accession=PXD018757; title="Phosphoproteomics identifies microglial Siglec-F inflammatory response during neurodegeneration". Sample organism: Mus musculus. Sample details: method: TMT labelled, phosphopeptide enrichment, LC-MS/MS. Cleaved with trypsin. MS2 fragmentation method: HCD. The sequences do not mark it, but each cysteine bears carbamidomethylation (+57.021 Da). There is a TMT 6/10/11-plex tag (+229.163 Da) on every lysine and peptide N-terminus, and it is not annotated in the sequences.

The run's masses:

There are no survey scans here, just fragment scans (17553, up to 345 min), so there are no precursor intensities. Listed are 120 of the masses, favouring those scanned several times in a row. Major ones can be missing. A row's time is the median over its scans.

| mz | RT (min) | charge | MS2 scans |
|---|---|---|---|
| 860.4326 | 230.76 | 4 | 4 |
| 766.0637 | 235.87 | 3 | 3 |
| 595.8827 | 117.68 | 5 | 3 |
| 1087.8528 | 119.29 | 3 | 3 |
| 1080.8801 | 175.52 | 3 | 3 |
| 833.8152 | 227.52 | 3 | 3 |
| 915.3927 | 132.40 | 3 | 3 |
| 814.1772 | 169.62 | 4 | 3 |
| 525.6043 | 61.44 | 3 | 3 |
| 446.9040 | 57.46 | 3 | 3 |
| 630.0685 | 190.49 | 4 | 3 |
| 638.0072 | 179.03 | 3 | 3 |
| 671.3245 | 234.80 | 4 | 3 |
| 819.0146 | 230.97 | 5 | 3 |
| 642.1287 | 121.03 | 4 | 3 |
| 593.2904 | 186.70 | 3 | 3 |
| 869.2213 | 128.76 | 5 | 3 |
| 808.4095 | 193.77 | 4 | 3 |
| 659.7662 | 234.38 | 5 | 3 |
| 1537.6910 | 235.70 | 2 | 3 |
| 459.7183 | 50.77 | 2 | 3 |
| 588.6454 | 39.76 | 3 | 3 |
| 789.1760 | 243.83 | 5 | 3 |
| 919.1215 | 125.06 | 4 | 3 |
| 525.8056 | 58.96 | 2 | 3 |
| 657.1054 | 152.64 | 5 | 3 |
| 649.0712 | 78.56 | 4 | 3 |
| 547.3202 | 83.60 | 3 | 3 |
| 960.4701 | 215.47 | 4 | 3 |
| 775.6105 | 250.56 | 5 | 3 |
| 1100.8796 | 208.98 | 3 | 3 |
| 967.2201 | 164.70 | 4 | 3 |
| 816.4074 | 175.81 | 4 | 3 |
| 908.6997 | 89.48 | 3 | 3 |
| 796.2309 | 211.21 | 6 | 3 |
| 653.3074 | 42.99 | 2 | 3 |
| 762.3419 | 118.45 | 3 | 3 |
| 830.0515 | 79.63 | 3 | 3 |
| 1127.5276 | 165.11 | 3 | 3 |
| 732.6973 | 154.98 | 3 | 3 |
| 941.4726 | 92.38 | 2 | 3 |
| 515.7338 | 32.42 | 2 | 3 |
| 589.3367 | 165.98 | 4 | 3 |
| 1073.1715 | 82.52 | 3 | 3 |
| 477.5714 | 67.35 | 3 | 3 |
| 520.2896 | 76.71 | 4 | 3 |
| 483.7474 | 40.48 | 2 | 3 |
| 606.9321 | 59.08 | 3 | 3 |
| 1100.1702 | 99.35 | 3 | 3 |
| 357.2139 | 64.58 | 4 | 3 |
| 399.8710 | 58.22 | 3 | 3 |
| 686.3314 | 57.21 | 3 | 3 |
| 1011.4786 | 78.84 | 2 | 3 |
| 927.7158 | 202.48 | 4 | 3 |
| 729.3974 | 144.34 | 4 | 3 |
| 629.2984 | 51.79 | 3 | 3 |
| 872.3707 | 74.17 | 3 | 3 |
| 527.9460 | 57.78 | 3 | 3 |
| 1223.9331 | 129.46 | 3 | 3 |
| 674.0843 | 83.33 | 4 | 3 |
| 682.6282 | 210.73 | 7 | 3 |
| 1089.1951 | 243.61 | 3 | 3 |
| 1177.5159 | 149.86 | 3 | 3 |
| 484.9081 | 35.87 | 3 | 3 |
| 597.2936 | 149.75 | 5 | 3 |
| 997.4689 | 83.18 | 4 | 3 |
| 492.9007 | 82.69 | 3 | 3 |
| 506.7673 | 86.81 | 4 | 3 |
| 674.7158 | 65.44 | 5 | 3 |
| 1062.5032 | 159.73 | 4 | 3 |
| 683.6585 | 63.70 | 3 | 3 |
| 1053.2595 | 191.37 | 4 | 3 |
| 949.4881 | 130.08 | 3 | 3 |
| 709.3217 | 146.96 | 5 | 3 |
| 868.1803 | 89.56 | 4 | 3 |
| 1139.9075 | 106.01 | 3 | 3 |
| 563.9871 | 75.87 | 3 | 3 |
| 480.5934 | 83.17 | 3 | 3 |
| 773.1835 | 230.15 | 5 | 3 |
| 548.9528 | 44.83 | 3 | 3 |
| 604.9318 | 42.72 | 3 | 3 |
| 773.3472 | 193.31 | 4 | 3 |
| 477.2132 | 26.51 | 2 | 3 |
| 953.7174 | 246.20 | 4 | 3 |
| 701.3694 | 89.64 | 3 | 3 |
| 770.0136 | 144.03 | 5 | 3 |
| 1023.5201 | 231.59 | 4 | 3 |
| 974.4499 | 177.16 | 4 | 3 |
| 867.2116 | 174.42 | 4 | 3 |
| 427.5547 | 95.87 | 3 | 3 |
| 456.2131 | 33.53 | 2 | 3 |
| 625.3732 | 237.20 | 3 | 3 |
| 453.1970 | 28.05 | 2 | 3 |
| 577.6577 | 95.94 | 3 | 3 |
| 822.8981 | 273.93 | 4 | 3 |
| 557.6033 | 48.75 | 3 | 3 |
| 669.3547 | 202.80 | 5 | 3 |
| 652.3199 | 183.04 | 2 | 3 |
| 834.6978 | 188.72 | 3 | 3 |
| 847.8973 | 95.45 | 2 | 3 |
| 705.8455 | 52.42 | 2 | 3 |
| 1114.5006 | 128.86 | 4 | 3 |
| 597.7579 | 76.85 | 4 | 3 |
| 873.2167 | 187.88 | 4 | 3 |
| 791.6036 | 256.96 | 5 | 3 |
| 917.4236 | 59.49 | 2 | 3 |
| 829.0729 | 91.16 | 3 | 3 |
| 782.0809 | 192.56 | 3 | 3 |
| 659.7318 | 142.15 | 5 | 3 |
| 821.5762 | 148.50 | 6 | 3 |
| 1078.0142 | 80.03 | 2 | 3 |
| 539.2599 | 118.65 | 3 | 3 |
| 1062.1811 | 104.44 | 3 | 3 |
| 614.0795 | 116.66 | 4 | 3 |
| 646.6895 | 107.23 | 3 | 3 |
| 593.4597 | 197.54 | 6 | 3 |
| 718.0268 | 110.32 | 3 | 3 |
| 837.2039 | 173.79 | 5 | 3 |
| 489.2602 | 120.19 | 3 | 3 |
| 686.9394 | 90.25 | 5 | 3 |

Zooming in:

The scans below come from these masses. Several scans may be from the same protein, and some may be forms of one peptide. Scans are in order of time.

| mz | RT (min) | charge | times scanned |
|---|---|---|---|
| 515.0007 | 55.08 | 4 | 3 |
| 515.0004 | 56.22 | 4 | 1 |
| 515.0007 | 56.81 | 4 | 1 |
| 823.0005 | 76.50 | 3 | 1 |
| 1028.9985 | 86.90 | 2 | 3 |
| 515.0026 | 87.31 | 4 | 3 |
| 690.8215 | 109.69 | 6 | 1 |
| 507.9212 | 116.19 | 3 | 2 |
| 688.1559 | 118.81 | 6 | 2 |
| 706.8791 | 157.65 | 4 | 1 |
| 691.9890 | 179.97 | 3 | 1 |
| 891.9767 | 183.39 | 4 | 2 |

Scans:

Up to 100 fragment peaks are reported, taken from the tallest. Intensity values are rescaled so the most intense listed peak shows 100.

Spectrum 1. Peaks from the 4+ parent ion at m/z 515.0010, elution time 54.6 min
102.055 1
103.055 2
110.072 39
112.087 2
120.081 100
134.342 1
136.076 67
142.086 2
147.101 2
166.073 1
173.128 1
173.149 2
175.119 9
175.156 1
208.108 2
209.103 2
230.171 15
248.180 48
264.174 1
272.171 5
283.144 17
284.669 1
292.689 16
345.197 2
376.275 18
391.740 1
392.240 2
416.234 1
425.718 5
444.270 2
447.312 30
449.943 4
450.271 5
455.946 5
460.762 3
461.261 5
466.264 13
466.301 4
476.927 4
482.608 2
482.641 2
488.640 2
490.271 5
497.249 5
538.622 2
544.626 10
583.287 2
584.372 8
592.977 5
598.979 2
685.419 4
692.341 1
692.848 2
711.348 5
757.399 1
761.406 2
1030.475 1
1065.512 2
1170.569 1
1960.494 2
Assignments:
- y1 +K, 376.275
- y2 +A, 447.312
- y3 +H, 584.372
- y3(2+), 292.689
- y4 +T, 685.419
- y5(2+) +P, 391.740
- int. HA, 209.103
- immonium H, 110.072
- immonium F, 120.081
- immonium Y, 136.076
- whole tag, 230.171
Rank 1: FY[Phospho]YSSGSSSPTHAK
How sure: 30%
Other candidates: FYY[Phospho]SSGSSSPTHAK (15%); FYYSSGSSS[Phospho]PTHAK (15%); FYYSSGS[Phospho]SSPTHAK (5%)
The doubt is over which residue is modified.

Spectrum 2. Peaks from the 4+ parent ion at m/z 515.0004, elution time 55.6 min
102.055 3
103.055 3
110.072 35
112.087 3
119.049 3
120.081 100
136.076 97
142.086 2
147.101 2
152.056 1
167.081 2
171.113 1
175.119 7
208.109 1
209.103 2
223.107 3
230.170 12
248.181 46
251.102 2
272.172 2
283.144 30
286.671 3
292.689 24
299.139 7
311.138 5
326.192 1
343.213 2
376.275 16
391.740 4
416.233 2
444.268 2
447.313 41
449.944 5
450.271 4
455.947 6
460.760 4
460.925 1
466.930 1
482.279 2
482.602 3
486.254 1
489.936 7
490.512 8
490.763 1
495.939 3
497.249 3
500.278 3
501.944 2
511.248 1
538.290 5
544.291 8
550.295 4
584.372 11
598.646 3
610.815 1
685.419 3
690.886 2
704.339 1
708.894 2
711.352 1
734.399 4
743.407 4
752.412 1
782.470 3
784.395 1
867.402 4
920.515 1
Assignments:
- y1 +K, 376.275
- y2 +A, 447.313
- y3 +H, 584.372
- y3(2+), 292.689
- y4 +T, 685.419
- y4(2+), 343.213
- y5 +P, 782.470
- y5(2+), 391.740
- int. HA, 209.103
- int. YS-CO, 223.107
- int. YS, 251.102
- immonium H, 110.072
- immonium F, 120.081
- immonium Y, 136.076
- whole tag, 230.170
Rank 1: FY[Phospho]YSSGSSSPTHAK
How sure: 30%
Other candidates: FYYSSGSSS[Phospho]PTHAK (20%); FYY[Phospho]SSGSSSPTHAK (15%); FYYSSGSS[Phospho]SPTHAK (5%)
The doubt is over which residue is modified.

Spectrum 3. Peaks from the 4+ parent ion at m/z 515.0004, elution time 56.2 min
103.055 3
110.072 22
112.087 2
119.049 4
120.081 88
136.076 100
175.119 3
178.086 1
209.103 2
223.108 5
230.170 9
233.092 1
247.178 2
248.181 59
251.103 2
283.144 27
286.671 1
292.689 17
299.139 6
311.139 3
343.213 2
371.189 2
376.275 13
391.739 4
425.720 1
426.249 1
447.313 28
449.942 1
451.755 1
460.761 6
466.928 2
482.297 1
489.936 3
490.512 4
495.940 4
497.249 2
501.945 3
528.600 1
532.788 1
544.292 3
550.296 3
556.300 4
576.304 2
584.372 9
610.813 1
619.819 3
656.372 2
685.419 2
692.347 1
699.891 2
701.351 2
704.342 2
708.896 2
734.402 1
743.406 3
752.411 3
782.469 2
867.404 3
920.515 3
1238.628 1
Assignments:
- y1 +K, 376.275
- y2 +A, 447.313
- y3 +H, 584.372
- y3(2+), 292.689
- y4 +T, 685.419
- y4(2+), 343.213
- y5 +P, 782.469
- y5(2+), 391.739
- y6-H3PO4(2+), 426.249
- int. HA, 209.103
- int. YS-CO, 223.108
- int. YS-H2O, 233.092
- int. YS, 251.103
- immonium H, 110.072
- immonium F, 120.081
- immonium Y, 136.076
- whole tag, 230.170
Rank 1: FYYSSGSSS[Phospho]PTHAK
How sure: 60%
Other candidates: FY[Phospho]YSSGSSSPTHAK (10%); FYY[Phospho]SSGSSSPTHAK (5%)
The doubt is over which residue is modified.

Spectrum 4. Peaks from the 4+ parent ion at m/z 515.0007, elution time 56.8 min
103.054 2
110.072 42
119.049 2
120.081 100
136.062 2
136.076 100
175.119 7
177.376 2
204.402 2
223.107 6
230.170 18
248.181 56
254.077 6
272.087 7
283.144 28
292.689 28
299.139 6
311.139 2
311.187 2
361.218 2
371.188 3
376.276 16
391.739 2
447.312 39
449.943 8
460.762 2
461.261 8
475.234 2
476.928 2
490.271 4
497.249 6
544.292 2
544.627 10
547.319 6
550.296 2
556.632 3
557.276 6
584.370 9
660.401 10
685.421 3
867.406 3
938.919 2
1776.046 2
Assignments:
- y1 +K, 376.276
- y2 +A, 447.312
- y3 +H, 584.370
- y3(2+), 292.689
- y4 +T, 685.421
- y5(2+) +P, 391.739
- y6(2+) +S[Phospho], 475.234
- immonium H, 110.072
- immonium F, 120.081
- immonium Y, 136.076
- whole tag, 230.170
Rank 1: FYYSSGSSS[Phospho]PTHAK
How sure: 35%
Other candidates: FY[Phospho]YSSGSSSPTHAK (25%); FYY[Phospho]SSGSSSPTHAK (10%)
The doubt is over which residue is modified.

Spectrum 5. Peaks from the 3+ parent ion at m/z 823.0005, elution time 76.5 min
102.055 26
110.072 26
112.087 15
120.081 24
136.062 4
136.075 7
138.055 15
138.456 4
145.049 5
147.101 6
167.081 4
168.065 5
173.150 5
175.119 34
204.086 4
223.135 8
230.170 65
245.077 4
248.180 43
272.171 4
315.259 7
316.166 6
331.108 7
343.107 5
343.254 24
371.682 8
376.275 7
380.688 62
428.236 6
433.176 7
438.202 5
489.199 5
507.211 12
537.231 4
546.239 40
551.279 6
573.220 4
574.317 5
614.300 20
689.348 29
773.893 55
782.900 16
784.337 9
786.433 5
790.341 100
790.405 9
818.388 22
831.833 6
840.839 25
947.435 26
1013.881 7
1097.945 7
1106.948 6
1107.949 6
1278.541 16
Assignments:
- y1 +R, 175.119
- y4(2+) +GGR, 223.135
- y6(2+) +GE, 316.166
- y7(2+) +E, 380.688
- y8(2+) +D, 438.202
- y10(2+) +SE, 546.239
- b1 +I, 343.254
- b3 +AC, 574.317
- b4 +D, 689.348
- b5 +E, 818.388
- b6 +E, 947.435
- y4-NH3, 428.236
- y6-NH3, 614.300
- y7-H2O(2+), 371.682
- y10-H2O(2+), 537.231
- y15-H3PO4(2+), 840.839
- y18-H3PO4(2+), 1013.881
- b9-H3PO4, 1278.541
- b18-H3PO4(2+), 1097.945
- a1, 315.259
- parent-H3PO4(3+), 790.341
- int. DE, 245.077
- immonium E, 102.055
- immonium R-NH3, 112.087
- immonium F, 120.081
- whole tag, 230.170
Rank 1: IACDEEFS[Phospho]DSEDEGEGGRR
How sure: 80%
Other candidates: IACDEEFSDS[Phospho]EDEGEGGRR (20%)
The doubt is over which residue is modified.

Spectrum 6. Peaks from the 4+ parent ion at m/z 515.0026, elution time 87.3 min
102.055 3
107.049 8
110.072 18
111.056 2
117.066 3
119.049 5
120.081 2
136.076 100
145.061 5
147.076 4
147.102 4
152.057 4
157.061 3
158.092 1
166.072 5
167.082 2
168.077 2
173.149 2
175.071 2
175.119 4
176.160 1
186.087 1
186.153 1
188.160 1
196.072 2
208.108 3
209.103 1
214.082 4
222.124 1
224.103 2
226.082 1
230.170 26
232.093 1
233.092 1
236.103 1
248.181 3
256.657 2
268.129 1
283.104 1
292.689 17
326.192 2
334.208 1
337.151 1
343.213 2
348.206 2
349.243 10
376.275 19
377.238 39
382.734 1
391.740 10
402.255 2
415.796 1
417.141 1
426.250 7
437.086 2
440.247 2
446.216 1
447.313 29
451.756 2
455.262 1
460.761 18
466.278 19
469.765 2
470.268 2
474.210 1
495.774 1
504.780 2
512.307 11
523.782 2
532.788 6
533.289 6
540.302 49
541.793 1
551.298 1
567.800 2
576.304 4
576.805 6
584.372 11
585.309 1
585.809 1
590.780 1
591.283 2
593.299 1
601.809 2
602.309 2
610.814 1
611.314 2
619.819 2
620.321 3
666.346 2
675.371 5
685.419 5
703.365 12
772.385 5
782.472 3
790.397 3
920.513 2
Assignments:
- y1 +K, 376.275
- y2 +A, 447.313
- y3 +H, 584.372
- y3(2+), 292.689
- y4 +T, 685.419
- y4(2+), 343.213
- y5 +P, 782.472
- y5(2+), 391.740
- y9(2+), 590.780
- b1 +F, 377.238
- b2 +Y, 540.302
- b3 +Y, 703.365
- b4 +S, 790.397
- y4-H2O(2+), 334.208
- y5-H2O(2+), 382.734
- y6-H3PO4(2+), 426.250
- y7-H3PO4(2+), 469.765
- y9-H3PO4(2+), 541.793
- y10-H3PO4(2+), 585.309
- b4-H2O, 772.385
- a1, 349.243
- a2, 512.307
- a3, 675.371
- int. SG-CO, 117.066
- int. SG, 145.061
- int. SS-CO, 147.076
- int. SS-H2O, 157.061
- int. SS, 175.071
- int. HA, 209.103
- int. SSG-H2O, 214.082
- int. SSG, 232.093
- immonium H, 110.072
- immonium F, 120.081
- immonium Y, 136.076
- whole tag, 230.170
- y10-H3PO4(2+) iso1, 585.809
- y9(2+) iso1, 591.283
Rank 1: FYYSSGSSS[Phospho]PTHAK
How sure: 95%

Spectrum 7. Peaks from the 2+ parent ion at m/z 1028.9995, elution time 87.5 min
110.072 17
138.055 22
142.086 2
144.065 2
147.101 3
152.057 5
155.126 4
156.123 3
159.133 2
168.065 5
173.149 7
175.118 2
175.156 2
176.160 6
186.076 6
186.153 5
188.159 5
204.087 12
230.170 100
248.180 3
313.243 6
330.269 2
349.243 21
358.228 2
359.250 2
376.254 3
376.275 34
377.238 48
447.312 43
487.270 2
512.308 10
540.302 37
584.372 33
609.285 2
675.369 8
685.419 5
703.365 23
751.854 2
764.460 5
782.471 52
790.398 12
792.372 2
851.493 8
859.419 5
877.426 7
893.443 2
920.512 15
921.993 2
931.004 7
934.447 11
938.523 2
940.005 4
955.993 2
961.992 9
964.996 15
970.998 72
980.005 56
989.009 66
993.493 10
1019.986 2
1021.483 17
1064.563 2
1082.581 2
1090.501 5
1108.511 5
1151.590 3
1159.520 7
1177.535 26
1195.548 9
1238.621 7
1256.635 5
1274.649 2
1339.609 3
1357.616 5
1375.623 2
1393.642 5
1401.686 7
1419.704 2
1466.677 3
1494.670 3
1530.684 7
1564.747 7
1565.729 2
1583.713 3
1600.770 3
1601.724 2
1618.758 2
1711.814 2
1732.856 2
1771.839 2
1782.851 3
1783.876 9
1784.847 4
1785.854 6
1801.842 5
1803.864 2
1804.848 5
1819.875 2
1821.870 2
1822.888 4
Same neutral mass as scan 6, at another charge and at about the same time. The peaks in common include scan 6's b2, b3, b4, y1, y2, y3, y4 and y5.
Assignments:
- y1 +K, 376.275
- y2 +A, 447.312
- y3 +H, 584.372
- y4 +T, 685.419
- y5 +P, 782.471
- b1 +F, 377.238
- b2 +Y, 540.302
- b3 +Y, 703.365
- b4 +S, 790.398
- b5 +S, 877.426
- b6 +G, 934.447
- b7 +S, 1021.483
- b8 +S, 1108.511
- y1-NH3, 359.250
- y5-H2O, 764.460
- y6-H3PO4, 851.493
- y7-H3PO4, 938.523
- y9-H3PO4, 1082.581
- y11-H3PO4, 1256.635
- y12-H3PO4, 1419.704
- b5-H2O, 859.419
- b8-H2O, 1090.501
- b9-H3PO4, 1177.535
- b13-H3PO4(2+), 792.372
- a1, 349.243
- a2, 512.308
- a3, 675.369
- a7, 993.493
- parent-H3PO4(2+), 980.005
- parent-H2O(2+), 1019.986
- immonium H, 110.072
- whole tag, 230.170
Rank 1: FYYSSGSSS[Phospho]PTHAK
How sure: 99%

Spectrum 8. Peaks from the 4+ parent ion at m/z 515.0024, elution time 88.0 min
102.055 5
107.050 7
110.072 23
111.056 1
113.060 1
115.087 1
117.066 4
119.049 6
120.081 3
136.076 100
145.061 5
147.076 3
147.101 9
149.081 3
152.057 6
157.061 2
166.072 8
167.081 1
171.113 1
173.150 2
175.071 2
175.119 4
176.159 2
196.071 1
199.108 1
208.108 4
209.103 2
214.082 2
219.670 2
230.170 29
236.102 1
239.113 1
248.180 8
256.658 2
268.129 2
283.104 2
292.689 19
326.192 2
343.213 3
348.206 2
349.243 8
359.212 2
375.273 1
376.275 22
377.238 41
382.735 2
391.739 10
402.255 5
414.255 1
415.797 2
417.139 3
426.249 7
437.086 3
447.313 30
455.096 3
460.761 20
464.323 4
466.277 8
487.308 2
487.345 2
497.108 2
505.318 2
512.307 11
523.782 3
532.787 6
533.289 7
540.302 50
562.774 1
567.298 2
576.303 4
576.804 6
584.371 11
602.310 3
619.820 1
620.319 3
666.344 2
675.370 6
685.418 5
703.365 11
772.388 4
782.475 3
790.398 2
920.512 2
Same precursor as scan 6. Recurring here: scan 6's y1, y2, y3, y3(2+), y4, y4(2+), y5 and y5(2+).
Assignments:
- y1 +K, 376.275
- y2 +A, 447.313
- y3 +H, 584.371
- y3(2+), 292.689
- y4 +T, 685.418
- y4(2+), 343.213
- y5 +P, 782.475
- y5(2+), 391.739
- b1 +F, 377.238
- b2 +Y, 540.302
- b3 +Y, 703.365
- b4 +S, 790.398
- y5-H2O(2+), 382.735
- y6-H3PO4(2+), 426.249
- b4-H2O, 772.388
- a1, 349.243
- a2, 512.307
- a3, 675.370
- int. SG-CO, 117.066
- int. SG, 145.061
- int. SS-CO, 147.076
- int. SS-H2O, 157.061
- int. PT-CO, 171.113
- int. SS, 175.071
- int. PT, 199.108
- int. HA, 209.103
- int. TH, 239.113
- immonium H, 110.072
- immonium F, 120.081
- immonium Y, 136.076
- whole tag, 230.170
Rank 1: FYYSSGSSS[Phospho]PTHAK
How sure: 85%

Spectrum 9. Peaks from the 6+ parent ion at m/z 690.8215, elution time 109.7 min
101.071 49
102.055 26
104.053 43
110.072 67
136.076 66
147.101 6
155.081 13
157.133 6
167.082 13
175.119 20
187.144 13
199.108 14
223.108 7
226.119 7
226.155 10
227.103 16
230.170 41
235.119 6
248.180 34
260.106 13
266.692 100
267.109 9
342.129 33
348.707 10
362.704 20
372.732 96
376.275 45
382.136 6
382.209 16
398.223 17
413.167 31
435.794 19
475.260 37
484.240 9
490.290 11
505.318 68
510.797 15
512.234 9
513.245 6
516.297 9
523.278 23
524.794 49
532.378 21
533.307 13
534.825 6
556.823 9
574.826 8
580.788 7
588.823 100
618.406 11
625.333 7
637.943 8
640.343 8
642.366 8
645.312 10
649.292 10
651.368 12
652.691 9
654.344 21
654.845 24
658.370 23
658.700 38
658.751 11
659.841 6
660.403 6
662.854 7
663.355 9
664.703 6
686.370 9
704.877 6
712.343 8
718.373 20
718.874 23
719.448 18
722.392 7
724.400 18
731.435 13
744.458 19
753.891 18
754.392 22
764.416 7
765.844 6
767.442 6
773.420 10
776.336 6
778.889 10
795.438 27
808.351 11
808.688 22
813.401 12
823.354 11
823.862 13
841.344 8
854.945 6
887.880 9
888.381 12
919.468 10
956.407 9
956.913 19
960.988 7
Assignments:
- y1 +R, 175.119
- y2 +K, 532.378
- y2(2+), 266.692
- y4 +PD, 744.458
- y4(2+), 372.732
- y7(2+) +GED, 523.278
- y8(2+) +D, 580.788
- y9(2+) +E, 645.312
- b2 +M[Oxidation]L, 490.290
- b4 +PH, 724.400
- b4(2+), 362.704
- b5 +A, 795.438
- b5(2+), 398.223
- b7(2+) +PG, 475.260
- b8(2+) +V, 524.794
- b9(2+) +Q, 588.823
- b10(2+) +M, 654.344
- b11(2+) +Q, 718.373
- b12(2+) +A, 753.891
- y12-H3PO4(2+), 765.844
- y13-H3PO4(2+), 823.354
- y14-H3PO4(2+), 887.880
- y15-H3PO4(2+), 956.407
- b4-CH4SO, 660.403
- b5-CH4SO, 731.435
- a5, 767.442
- int. PG, 155.081
- int. PE-CO, 199.108
- int. APG, 226.119
- int. PE, 227.103
- int. PH, 235.119
- int. QM, 260.106
- int. HE, 267.109
- int. PED, 342.129
- int. HED, 382.136
- int. PGVQ, 382.209
- int. PEDA, 413.167
- int. PEDAV, 512.234
- int. PGVQM, 513.245
- int. PEDAVH, 649.292
- immonium Q, 101.071
- immonium E, 102.055
- immonium M, 104.053
- immonium H, 110.072
- whole tag, 230.170
- b10(2+) iso1, 654.845
- b11(2+) iso1, 718.874
- b12(2+) iso1, 754.392
- y13-H3PO4(2+) iso1, 823.862
- y14-H3PO4(2+) iso1, 888.381
- y15-H3PO4(2+) iso1, 956.913
Rank 1: M[Oxidation]LPHAPGVQMQAIPEDAVHEDS[Phospho]GDEDGEDPDKR
How sure: 99%

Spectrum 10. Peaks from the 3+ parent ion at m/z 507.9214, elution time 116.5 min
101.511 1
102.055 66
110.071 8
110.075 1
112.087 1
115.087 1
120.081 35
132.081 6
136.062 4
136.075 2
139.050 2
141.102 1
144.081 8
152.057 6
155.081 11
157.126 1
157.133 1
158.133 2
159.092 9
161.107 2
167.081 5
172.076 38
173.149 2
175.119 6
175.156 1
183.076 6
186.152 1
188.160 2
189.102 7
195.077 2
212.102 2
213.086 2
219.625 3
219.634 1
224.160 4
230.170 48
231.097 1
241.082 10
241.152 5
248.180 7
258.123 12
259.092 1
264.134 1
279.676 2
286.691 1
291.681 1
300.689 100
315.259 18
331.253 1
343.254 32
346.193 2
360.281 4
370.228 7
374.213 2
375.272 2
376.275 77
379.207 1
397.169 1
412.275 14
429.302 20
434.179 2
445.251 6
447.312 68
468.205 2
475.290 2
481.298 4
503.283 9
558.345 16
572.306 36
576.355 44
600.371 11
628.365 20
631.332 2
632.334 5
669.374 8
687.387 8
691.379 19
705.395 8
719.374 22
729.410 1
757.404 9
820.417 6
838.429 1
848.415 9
Assignments:
- y1 +K, 376.275
- y2 +A, 447.312
- y2(2+), 224.160
- y3 +E, 576.355
- y4 +E, 705.395
- b1 +I, 343.254
- b2 +C, 503.283
- y2-H2O, 429.302
- y3-H2O, 558.345
- y3-H2O(2+), 279.676
- y4-H2O, 687.387
- b3-H3PO4, 572.306
- b4-H3PO4, 719.374
- b5-H3PO4, 848.415
- a1, 315.259
- a2, 475.290
- int. EE-CO, 231.097
- int. EE-H2O, 241.082
- int. EE, 259.092
- immonium E, 102.055
- immonium F, 120.081
- whole tag, 230.170
Rank 1: ICS[Phospho]FEEAK
How sure: 99%

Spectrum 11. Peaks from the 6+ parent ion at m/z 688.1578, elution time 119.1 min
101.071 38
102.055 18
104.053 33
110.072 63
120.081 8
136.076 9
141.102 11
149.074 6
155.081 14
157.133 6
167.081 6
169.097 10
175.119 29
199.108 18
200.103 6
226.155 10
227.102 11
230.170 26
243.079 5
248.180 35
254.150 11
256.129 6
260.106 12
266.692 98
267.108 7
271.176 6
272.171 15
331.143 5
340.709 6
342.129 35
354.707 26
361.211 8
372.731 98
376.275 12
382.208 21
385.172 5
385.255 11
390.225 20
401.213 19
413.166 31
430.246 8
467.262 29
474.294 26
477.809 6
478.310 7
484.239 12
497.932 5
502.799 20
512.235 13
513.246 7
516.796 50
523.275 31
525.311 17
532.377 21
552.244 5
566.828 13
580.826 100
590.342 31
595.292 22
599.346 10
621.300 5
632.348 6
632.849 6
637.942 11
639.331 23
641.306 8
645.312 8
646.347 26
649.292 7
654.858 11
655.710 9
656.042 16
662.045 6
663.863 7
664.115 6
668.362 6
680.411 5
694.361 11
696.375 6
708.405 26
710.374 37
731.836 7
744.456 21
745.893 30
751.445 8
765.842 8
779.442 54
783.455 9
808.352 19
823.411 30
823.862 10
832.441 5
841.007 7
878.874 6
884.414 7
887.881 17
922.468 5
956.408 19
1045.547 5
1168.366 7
Compared with scan 9, this peptide measures about 15.98 Da lighter. Shared peaks include that scan's y1, y2, y2(2+), y4, y4(2+), y7(2+) and y9(2+). Shifted by that mass, divided by the ion's charge: that scan's b4 to 708.405, b4(2+) to 354.707, b5 to 779.442, b5(2+) to 390.225, b7(2+) to 467.262.
Assignments:
- y1 +R, 175.119
- y2 +K, 532.377
- y2(2+), 266.692
- y4 +PD, 744.456
- y4(2+), 372.731
- y5(2+) +D, 430.246
- y7 +GE, 1045.547
- y7(2+), 523.275
- y9(2+) +ED, 645.312
- y20(3+), 841.007
- b1 +M, 361.211
- b2 +L, 474.294
- b4 +PH, 708.405
- b4(2+), 354.707
- b5 +A, 779.442
- b5(2+), 390.225
- b7(2+) +PG, 467.262
- b8(2+) +V, 516.796
- b9(2+) +Q, 580.826
- b10(2+) +M, 646.347
- b11(2+) +Q, 710.374
- b12(2+) +A, 745.893
- y12-H3PO4(2+), 765.842
- y14-H3PO4(2+), 887.881
- y15-H3PO4(2+), 956.408
- a4, 680.411
- a5, 751.445
- int. AP-CO, 141.102
- int. PG, 155.081
- int. AP, 169.097
- int. PE-CO, 199.108
- int. QA, 200.103
- int. PE, 227.102
- int. PGV, 254.150
- int. QM, 260.106
- int. HE, 267.108
- int. MQA, 331.143
- int. PED, 342.129
- int. PGVQ, 382.208
- int. PEDA, 413.166
- int. PEDAV, 512.235
- int. PGVQM, 513.246
- int. PGVQMQ, 641.306
- int. PEDAVH, 649.292
- immonium Q, 101.071
- immonium E, 102.055
- immonium M, 104.053
- immonium H, 110.072
- whole tag, 230.170
Rank 1: MLPHAPGVQMQAIPEDAVHEDS[Phospho]GDEDGEDPDKR
How sure: 99%

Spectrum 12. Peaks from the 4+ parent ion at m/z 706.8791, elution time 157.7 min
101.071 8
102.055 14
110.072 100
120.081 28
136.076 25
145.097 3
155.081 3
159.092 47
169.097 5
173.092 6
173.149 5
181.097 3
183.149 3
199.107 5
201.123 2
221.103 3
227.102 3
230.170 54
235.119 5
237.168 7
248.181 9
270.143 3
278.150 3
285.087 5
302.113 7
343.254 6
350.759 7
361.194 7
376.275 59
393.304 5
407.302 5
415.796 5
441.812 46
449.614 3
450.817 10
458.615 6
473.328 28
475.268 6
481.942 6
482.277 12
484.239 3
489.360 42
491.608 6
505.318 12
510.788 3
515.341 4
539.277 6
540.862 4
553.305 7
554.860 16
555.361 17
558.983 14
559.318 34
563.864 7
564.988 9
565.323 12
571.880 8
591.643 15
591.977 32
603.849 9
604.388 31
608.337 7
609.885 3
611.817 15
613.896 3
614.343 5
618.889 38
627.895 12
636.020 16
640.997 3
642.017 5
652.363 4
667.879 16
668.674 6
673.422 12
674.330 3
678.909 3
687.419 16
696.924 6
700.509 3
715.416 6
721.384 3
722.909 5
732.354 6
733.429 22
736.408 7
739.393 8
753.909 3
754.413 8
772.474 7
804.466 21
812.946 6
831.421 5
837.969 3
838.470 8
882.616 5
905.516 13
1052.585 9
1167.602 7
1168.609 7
Assignments:
- y1 +K, 376.275
- y2 +L, 489.360
- y3 +D, 604.388
- y4 +E, 733.429
- y5 +A, 804.466
- y6 +T, 905.516
- y7 +F, 1052.585
- y8 +D, 1167.602
- b1 +L, 343.254
- b2 +K, 700.509
- b2(2+), 350.759
- b3(2+) +I, 407.302
- b6(2+) +S[Phospho]PE, 603.849
- b7(2+) +Q, 667.879
- b8(2+) +H, 736.408
- b9(3+) +W, 553.305
- b10(3+) +D, 591.643
- y4-H2O, 715.416
- b4-H3PO4, 882.616
- b4-H3PO4(2+), 441.812
- b6-H3PO4(2+), 554.860
- b7-H3PO4(2+), 618.889
- b8-H3PO4(2+), 687.419
- b10-H3PO4(2+), 837.969
- int. TA-CO, 145.097
- int. TA-H2O, 155.081
- int. TA, 173.092
- int. PE-CO, 199.107
- int. PE, 227.102
- int. WD, 302.113
- immonium Q, 101.071
- immonium E, 102.055
- immonium H, 110.072
- immonium F, 120.081
- immonium W, 159.092
- whole tag, 230.170
- b6-H3PO4(2+) iso1, 555.361
- y8 iso1, 1168.609
Rank 1: LKIS[Phospho]PEQHWDFTAEDLK
How sure: 99%

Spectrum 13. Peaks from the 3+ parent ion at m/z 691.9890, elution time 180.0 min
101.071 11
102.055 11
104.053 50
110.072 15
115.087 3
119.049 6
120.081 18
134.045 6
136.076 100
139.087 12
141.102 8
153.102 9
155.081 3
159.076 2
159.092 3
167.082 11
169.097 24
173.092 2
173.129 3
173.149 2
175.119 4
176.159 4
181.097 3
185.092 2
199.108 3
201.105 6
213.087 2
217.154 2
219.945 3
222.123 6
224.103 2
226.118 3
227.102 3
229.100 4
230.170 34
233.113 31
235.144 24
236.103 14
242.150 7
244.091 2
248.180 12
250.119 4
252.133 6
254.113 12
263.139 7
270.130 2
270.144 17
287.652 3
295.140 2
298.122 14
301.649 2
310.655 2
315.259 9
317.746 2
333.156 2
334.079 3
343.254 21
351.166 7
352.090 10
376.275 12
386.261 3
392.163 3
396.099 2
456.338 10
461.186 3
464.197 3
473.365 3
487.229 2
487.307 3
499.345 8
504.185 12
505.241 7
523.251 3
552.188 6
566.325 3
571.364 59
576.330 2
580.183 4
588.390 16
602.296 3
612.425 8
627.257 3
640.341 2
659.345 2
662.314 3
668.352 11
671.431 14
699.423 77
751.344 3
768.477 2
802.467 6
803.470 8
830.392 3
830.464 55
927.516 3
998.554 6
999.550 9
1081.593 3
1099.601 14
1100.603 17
Assignments:
- y1 +D, 134.045
- y2 +V, 233.113
- b1 +I, 343.254
- b2 +L, 456.338
- b3 +D, 571.364
- b4 +Q, 699.423
- b5 +M, 830.464
- b6 +P, 927.516
- b7 +A, 998.554
- b8 +T, 1099.601
- b8-H2O, 1081.593
- a1, 315.259
- a4, 671.431
- a5, 802.467
- int. PA-CO, 141.102
- int. AT-H2O, 155.081
- int. PS-H2O, 167.082
- int. PA, 169.097
- int. AT, 173.092
- int. TP-H2O, 181.097
- int. PS, 185.092
- int. TP, 199.108
- int. MP-CO, 201.105
- int. MP, 229.100
- int. YV-CO, 235.144
- int. DQ, 244.091
- int. PAT-H2O, 252.133
- int. YV, 263.139
- int. PAT, 270.144
- int. PSS[Phospho]-H2O, 334.079
- int. PSS[Phospho], 352.090
- int. PMY, 392.163
- int. S[Phospho]PM, 396.099
- int. PSS[Phospho]PM, 580.183
- immonium Q, 101.071
- immonium M, 104.053
- immonium Y, 136.076
- whole tag, 230.170
- b8 iso1, 1100.603
Rank 1: ILDQMPATPSS[Phospho]PMYVD
How sure: 80%
Other candidates: ILDQMPATPS[Phospho]SPMYVD (15%)
The doubt is over which residue is modified.

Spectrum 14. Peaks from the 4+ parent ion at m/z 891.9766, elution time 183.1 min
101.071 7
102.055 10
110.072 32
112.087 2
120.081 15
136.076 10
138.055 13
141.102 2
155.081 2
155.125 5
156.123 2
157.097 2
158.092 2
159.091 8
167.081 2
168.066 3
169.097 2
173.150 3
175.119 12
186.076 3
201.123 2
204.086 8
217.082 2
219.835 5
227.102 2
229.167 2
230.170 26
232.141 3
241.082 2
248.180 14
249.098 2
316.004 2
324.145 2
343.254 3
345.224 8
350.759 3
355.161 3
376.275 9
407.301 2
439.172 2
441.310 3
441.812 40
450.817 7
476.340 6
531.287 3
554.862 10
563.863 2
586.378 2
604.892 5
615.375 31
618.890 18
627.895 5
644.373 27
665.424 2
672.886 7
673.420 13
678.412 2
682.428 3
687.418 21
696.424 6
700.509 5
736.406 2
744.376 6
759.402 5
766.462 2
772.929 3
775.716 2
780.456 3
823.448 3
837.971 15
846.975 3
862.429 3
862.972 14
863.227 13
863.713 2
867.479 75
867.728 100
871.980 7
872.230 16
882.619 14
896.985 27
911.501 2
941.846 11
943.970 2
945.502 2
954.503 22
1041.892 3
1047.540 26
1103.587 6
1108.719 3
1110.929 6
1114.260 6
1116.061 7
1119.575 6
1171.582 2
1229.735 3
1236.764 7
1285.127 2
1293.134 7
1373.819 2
Relative to scan 12, the neutral mass is about 740.39 Da heavier. Shared peaks include that scan's b1, b2, b2(2+), b3(2+) and b8(2+). Moved by the same mass: that scan's y2 to 1229.735 (y9 here).
Assignments:
- y1 +R, 175.119
- y2 +G, 232.141
- y3 +I, 345.224
- y5 +GE, 531.287
- y6 +L, 644.373
- y7 +D, 759.402
- y9 +LK, 1229.735
- y9(2+), 615.375
- y10(2+) +D, 672.886
- y12(2+) +AE, 772.929
- y13(2+) +T, 823.448
- y14(2+) +F, 896.985
- y15(2+) +D, 954.503
- y16(2+) +W, 1047.540
- y17(2+) +H, 1116.061
- y17(3+), 744.376
- y20(2+) +PEQ, 1293.134
- y20(3+), 862.429
- b1 +L, 343.254
- b2 +K, 700.509
- b2(2+), 350.759
- b3(2+) +I, 407.301
- b8(2+), 736.406
- y1-NH3, 158.092
- y15-H2O(2+), 945.502
- y18-NH3(2+), 1171.582
- b4-H3PO4, 882.619
- b4-H3PO4(2+), 441.812
- b6-H3PO4, 1108.719
- b6-H3PO4(2+), 554.862
- b7-H3PO4, 1236.764
- b7-H3PO4(2+), 618.890
- b8-H3PO4, 1373.819
- b8-H3PO4(2+), 687.418
- b9-H3PO4(2+), 780.456
- b10-H3PO4(2+), 837.971
- b11-H3PO4(2+), 911.501
- b15-H3PO4(2+), 1119.575
- parent-H3PO4(4+), 867.479
- int. PE, 227.102
- int. HW, 324.145
- int. PEQ, 355.161
- int. HWD, 439.172
- int. DLK, 586.378
- immonium Q, 101.071
- immonium E, 102.055
- immonium H, 110.072
- immonium R-NH3, 112.087
- immonium F, 120.081
- immonium W, 159.091
- whole tag, 230.170
- parent-H3PO4(4+) iso1, 867.728
Rank 1: LKIS[Phospho]PEQHWDFTAEDLKDLGEIGR
How sure: 99%

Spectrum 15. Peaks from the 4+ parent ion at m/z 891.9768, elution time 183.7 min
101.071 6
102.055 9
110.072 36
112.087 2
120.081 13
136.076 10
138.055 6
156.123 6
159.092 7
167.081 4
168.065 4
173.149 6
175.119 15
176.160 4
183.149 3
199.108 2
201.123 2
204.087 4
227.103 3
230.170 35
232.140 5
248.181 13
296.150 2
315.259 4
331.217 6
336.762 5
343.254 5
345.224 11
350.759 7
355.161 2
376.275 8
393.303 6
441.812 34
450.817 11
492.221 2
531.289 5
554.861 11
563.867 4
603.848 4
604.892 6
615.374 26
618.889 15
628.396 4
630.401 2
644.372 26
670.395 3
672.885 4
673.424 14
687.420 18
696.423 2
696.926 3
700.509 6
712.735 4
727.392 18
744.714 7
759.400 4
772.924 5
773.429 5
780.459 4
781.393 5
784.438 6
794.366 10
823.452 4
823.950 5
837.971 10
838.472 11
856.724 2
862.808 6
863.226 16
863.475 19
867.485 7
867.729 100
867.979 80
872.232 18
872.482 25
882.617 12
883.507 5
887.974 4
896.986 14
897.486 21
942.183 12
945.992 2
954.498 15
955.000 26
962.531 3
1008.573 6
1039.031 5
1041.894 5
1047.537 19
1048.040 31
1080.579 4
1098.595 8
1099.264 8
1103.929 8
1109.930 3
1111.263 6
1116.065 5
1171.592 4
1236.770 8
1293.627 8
The same precursor as scan 14. Recurring here: that scan's y9(2+), y10(2+), y12(2+), y13(2+), y14(2+), y15(2+), y16(2+) and y17(2+).
Assignments:
- y1 +R, 175.119
- y2 +G, 232.140
- y3 +I, 345.224
- y5 +GE, 531.289
- y6 +L, 644.372
- y7 +D, 759.400
- y9(2+) +LK, 615.374
- y10(2+) +D, 672.885
- y12(2+) +AE, 772.924
- y13(2+) +T, 823.452
- y14(2+) +F, 896.986
- y15(2+) +D, 954.498
- y16(2+) +W, 1047.537
- y17(2+) +H, 1116.065
- b1 +L, 343.254
- b2 +K, 700.509
- b2(2+), 350.759
- b6(2+), 603.848
- y14-H2O(2+), 887.974
- y15-NH3(2+), 945.992
- y16-NH3(2+), 1039.031
- y18-NH3(2+), 1171.592
- b4-H3PO4, 882.617
- b4-H3PO4(2+), 441.812
- b6-H3PO4(2+), 554.861
- b7-H3PO4, 1236.770
- b7-H3PO4(2+), 618.889
- b8-H3PO4(2+), 687.420
- b9-H3PO4(2+), 780.459
- b10-H3PO4(2+), 837.971
- a1, 315.259
- parent-H3PO4(4+), 867.485
- int. PEQ, 355.161
- int. PEQH, 492.221
- immonium Q, 101.071
- immonium E, 102.055
- immonium H, 110.072
- immonium R-NH3, 112.087
- immonium F, 120.081
- immonium W, 159.092
- whole tag, 230.170
- y12(2+) iso1, 773.429
- y13(2+) iso1, 823.950
- b10-H3PO4(2+) iso1, 838.472
- y14(2+) iso1, 897.486
- y15(2+) iso1, 955.000
- y16(2+) iso1, 1048.040
Rank 1: LKIS[Phospho]PEQHWDFTAEDLKDLGEIGR
How sure: 99%

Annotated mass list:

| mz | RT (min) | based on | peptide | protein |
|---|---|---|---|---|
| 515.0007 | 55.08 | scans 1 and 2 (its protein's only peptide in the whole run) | FY[Phospho]YSSGSSSPTHAK (only a guess) | Cldn11, if the peptide is right (rests on one peptide) |
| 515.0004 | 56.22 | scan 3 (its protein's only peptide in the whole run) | FYYSSGSSS[Phospho]PTHAK (uncertain) | Cldn11, if the peptide is right (rests on one peptide) |
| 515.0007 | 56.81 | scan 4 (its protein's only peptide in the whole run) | FYYSSGSSS[Phospho]PTHAK (only a guess) | Cldn11, if the peptide is right (rests on one peptide) |
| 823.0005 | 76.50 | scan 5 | IACDEEFS[Phospho]DSEDEGEGGRR (site uncertain) | Hdac2 |
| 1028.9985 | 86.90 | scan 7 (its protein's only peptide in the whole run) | FYYSSGSSS[Phospho]PTHAK | Cldn11 (rests on one peptide) |
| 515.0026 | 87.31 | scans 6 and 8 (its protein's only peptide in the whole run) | FYYSSGSSS[Phospho]PTHAK | Cldn11 (rests on one peptide) |
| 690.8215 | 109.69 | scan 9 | M[Oxidation]LPHAPGVQMQAIPEDAVHEDS[Phospho]GDEDGEDPDKR | Hdac2 |
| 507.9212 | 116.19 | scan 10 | ICS[Phospho]FEEAK | Ppp3cb |
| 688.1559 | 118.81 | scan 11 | MLPHAPGVQMQAIPEDAVHEDS[Phospho]GDEDGEDPDKR | Hdac2 |
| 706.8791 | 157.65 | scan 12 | LKIS[Phospho]PEQHWDFTAEDLK | Map2k4 |
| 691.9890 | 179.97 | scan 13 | ILDQMPATPSS[Phospho]PMYVD (site uncertain) | Map2k4 |
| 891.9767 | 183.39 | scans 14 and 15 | LKIS[Phospho]PEQHWDFTAEDLKDLGEIGR | Map2k4 |

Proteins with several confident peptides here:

- Scans 5, 9 and 11: 2 peptides of Histone deacetylase 2 (Hdac2, P70288). These scans cover residues 373-405 and 415-433 of its 488 residues.
- Scans 12, 13, 14 and 15: 3 peptides of Dual specificity mitogen-activated protein kinase kinase 4 (Map2k4, P47809). These scans cover residues 85-108 and 382-397 of its 397 residues.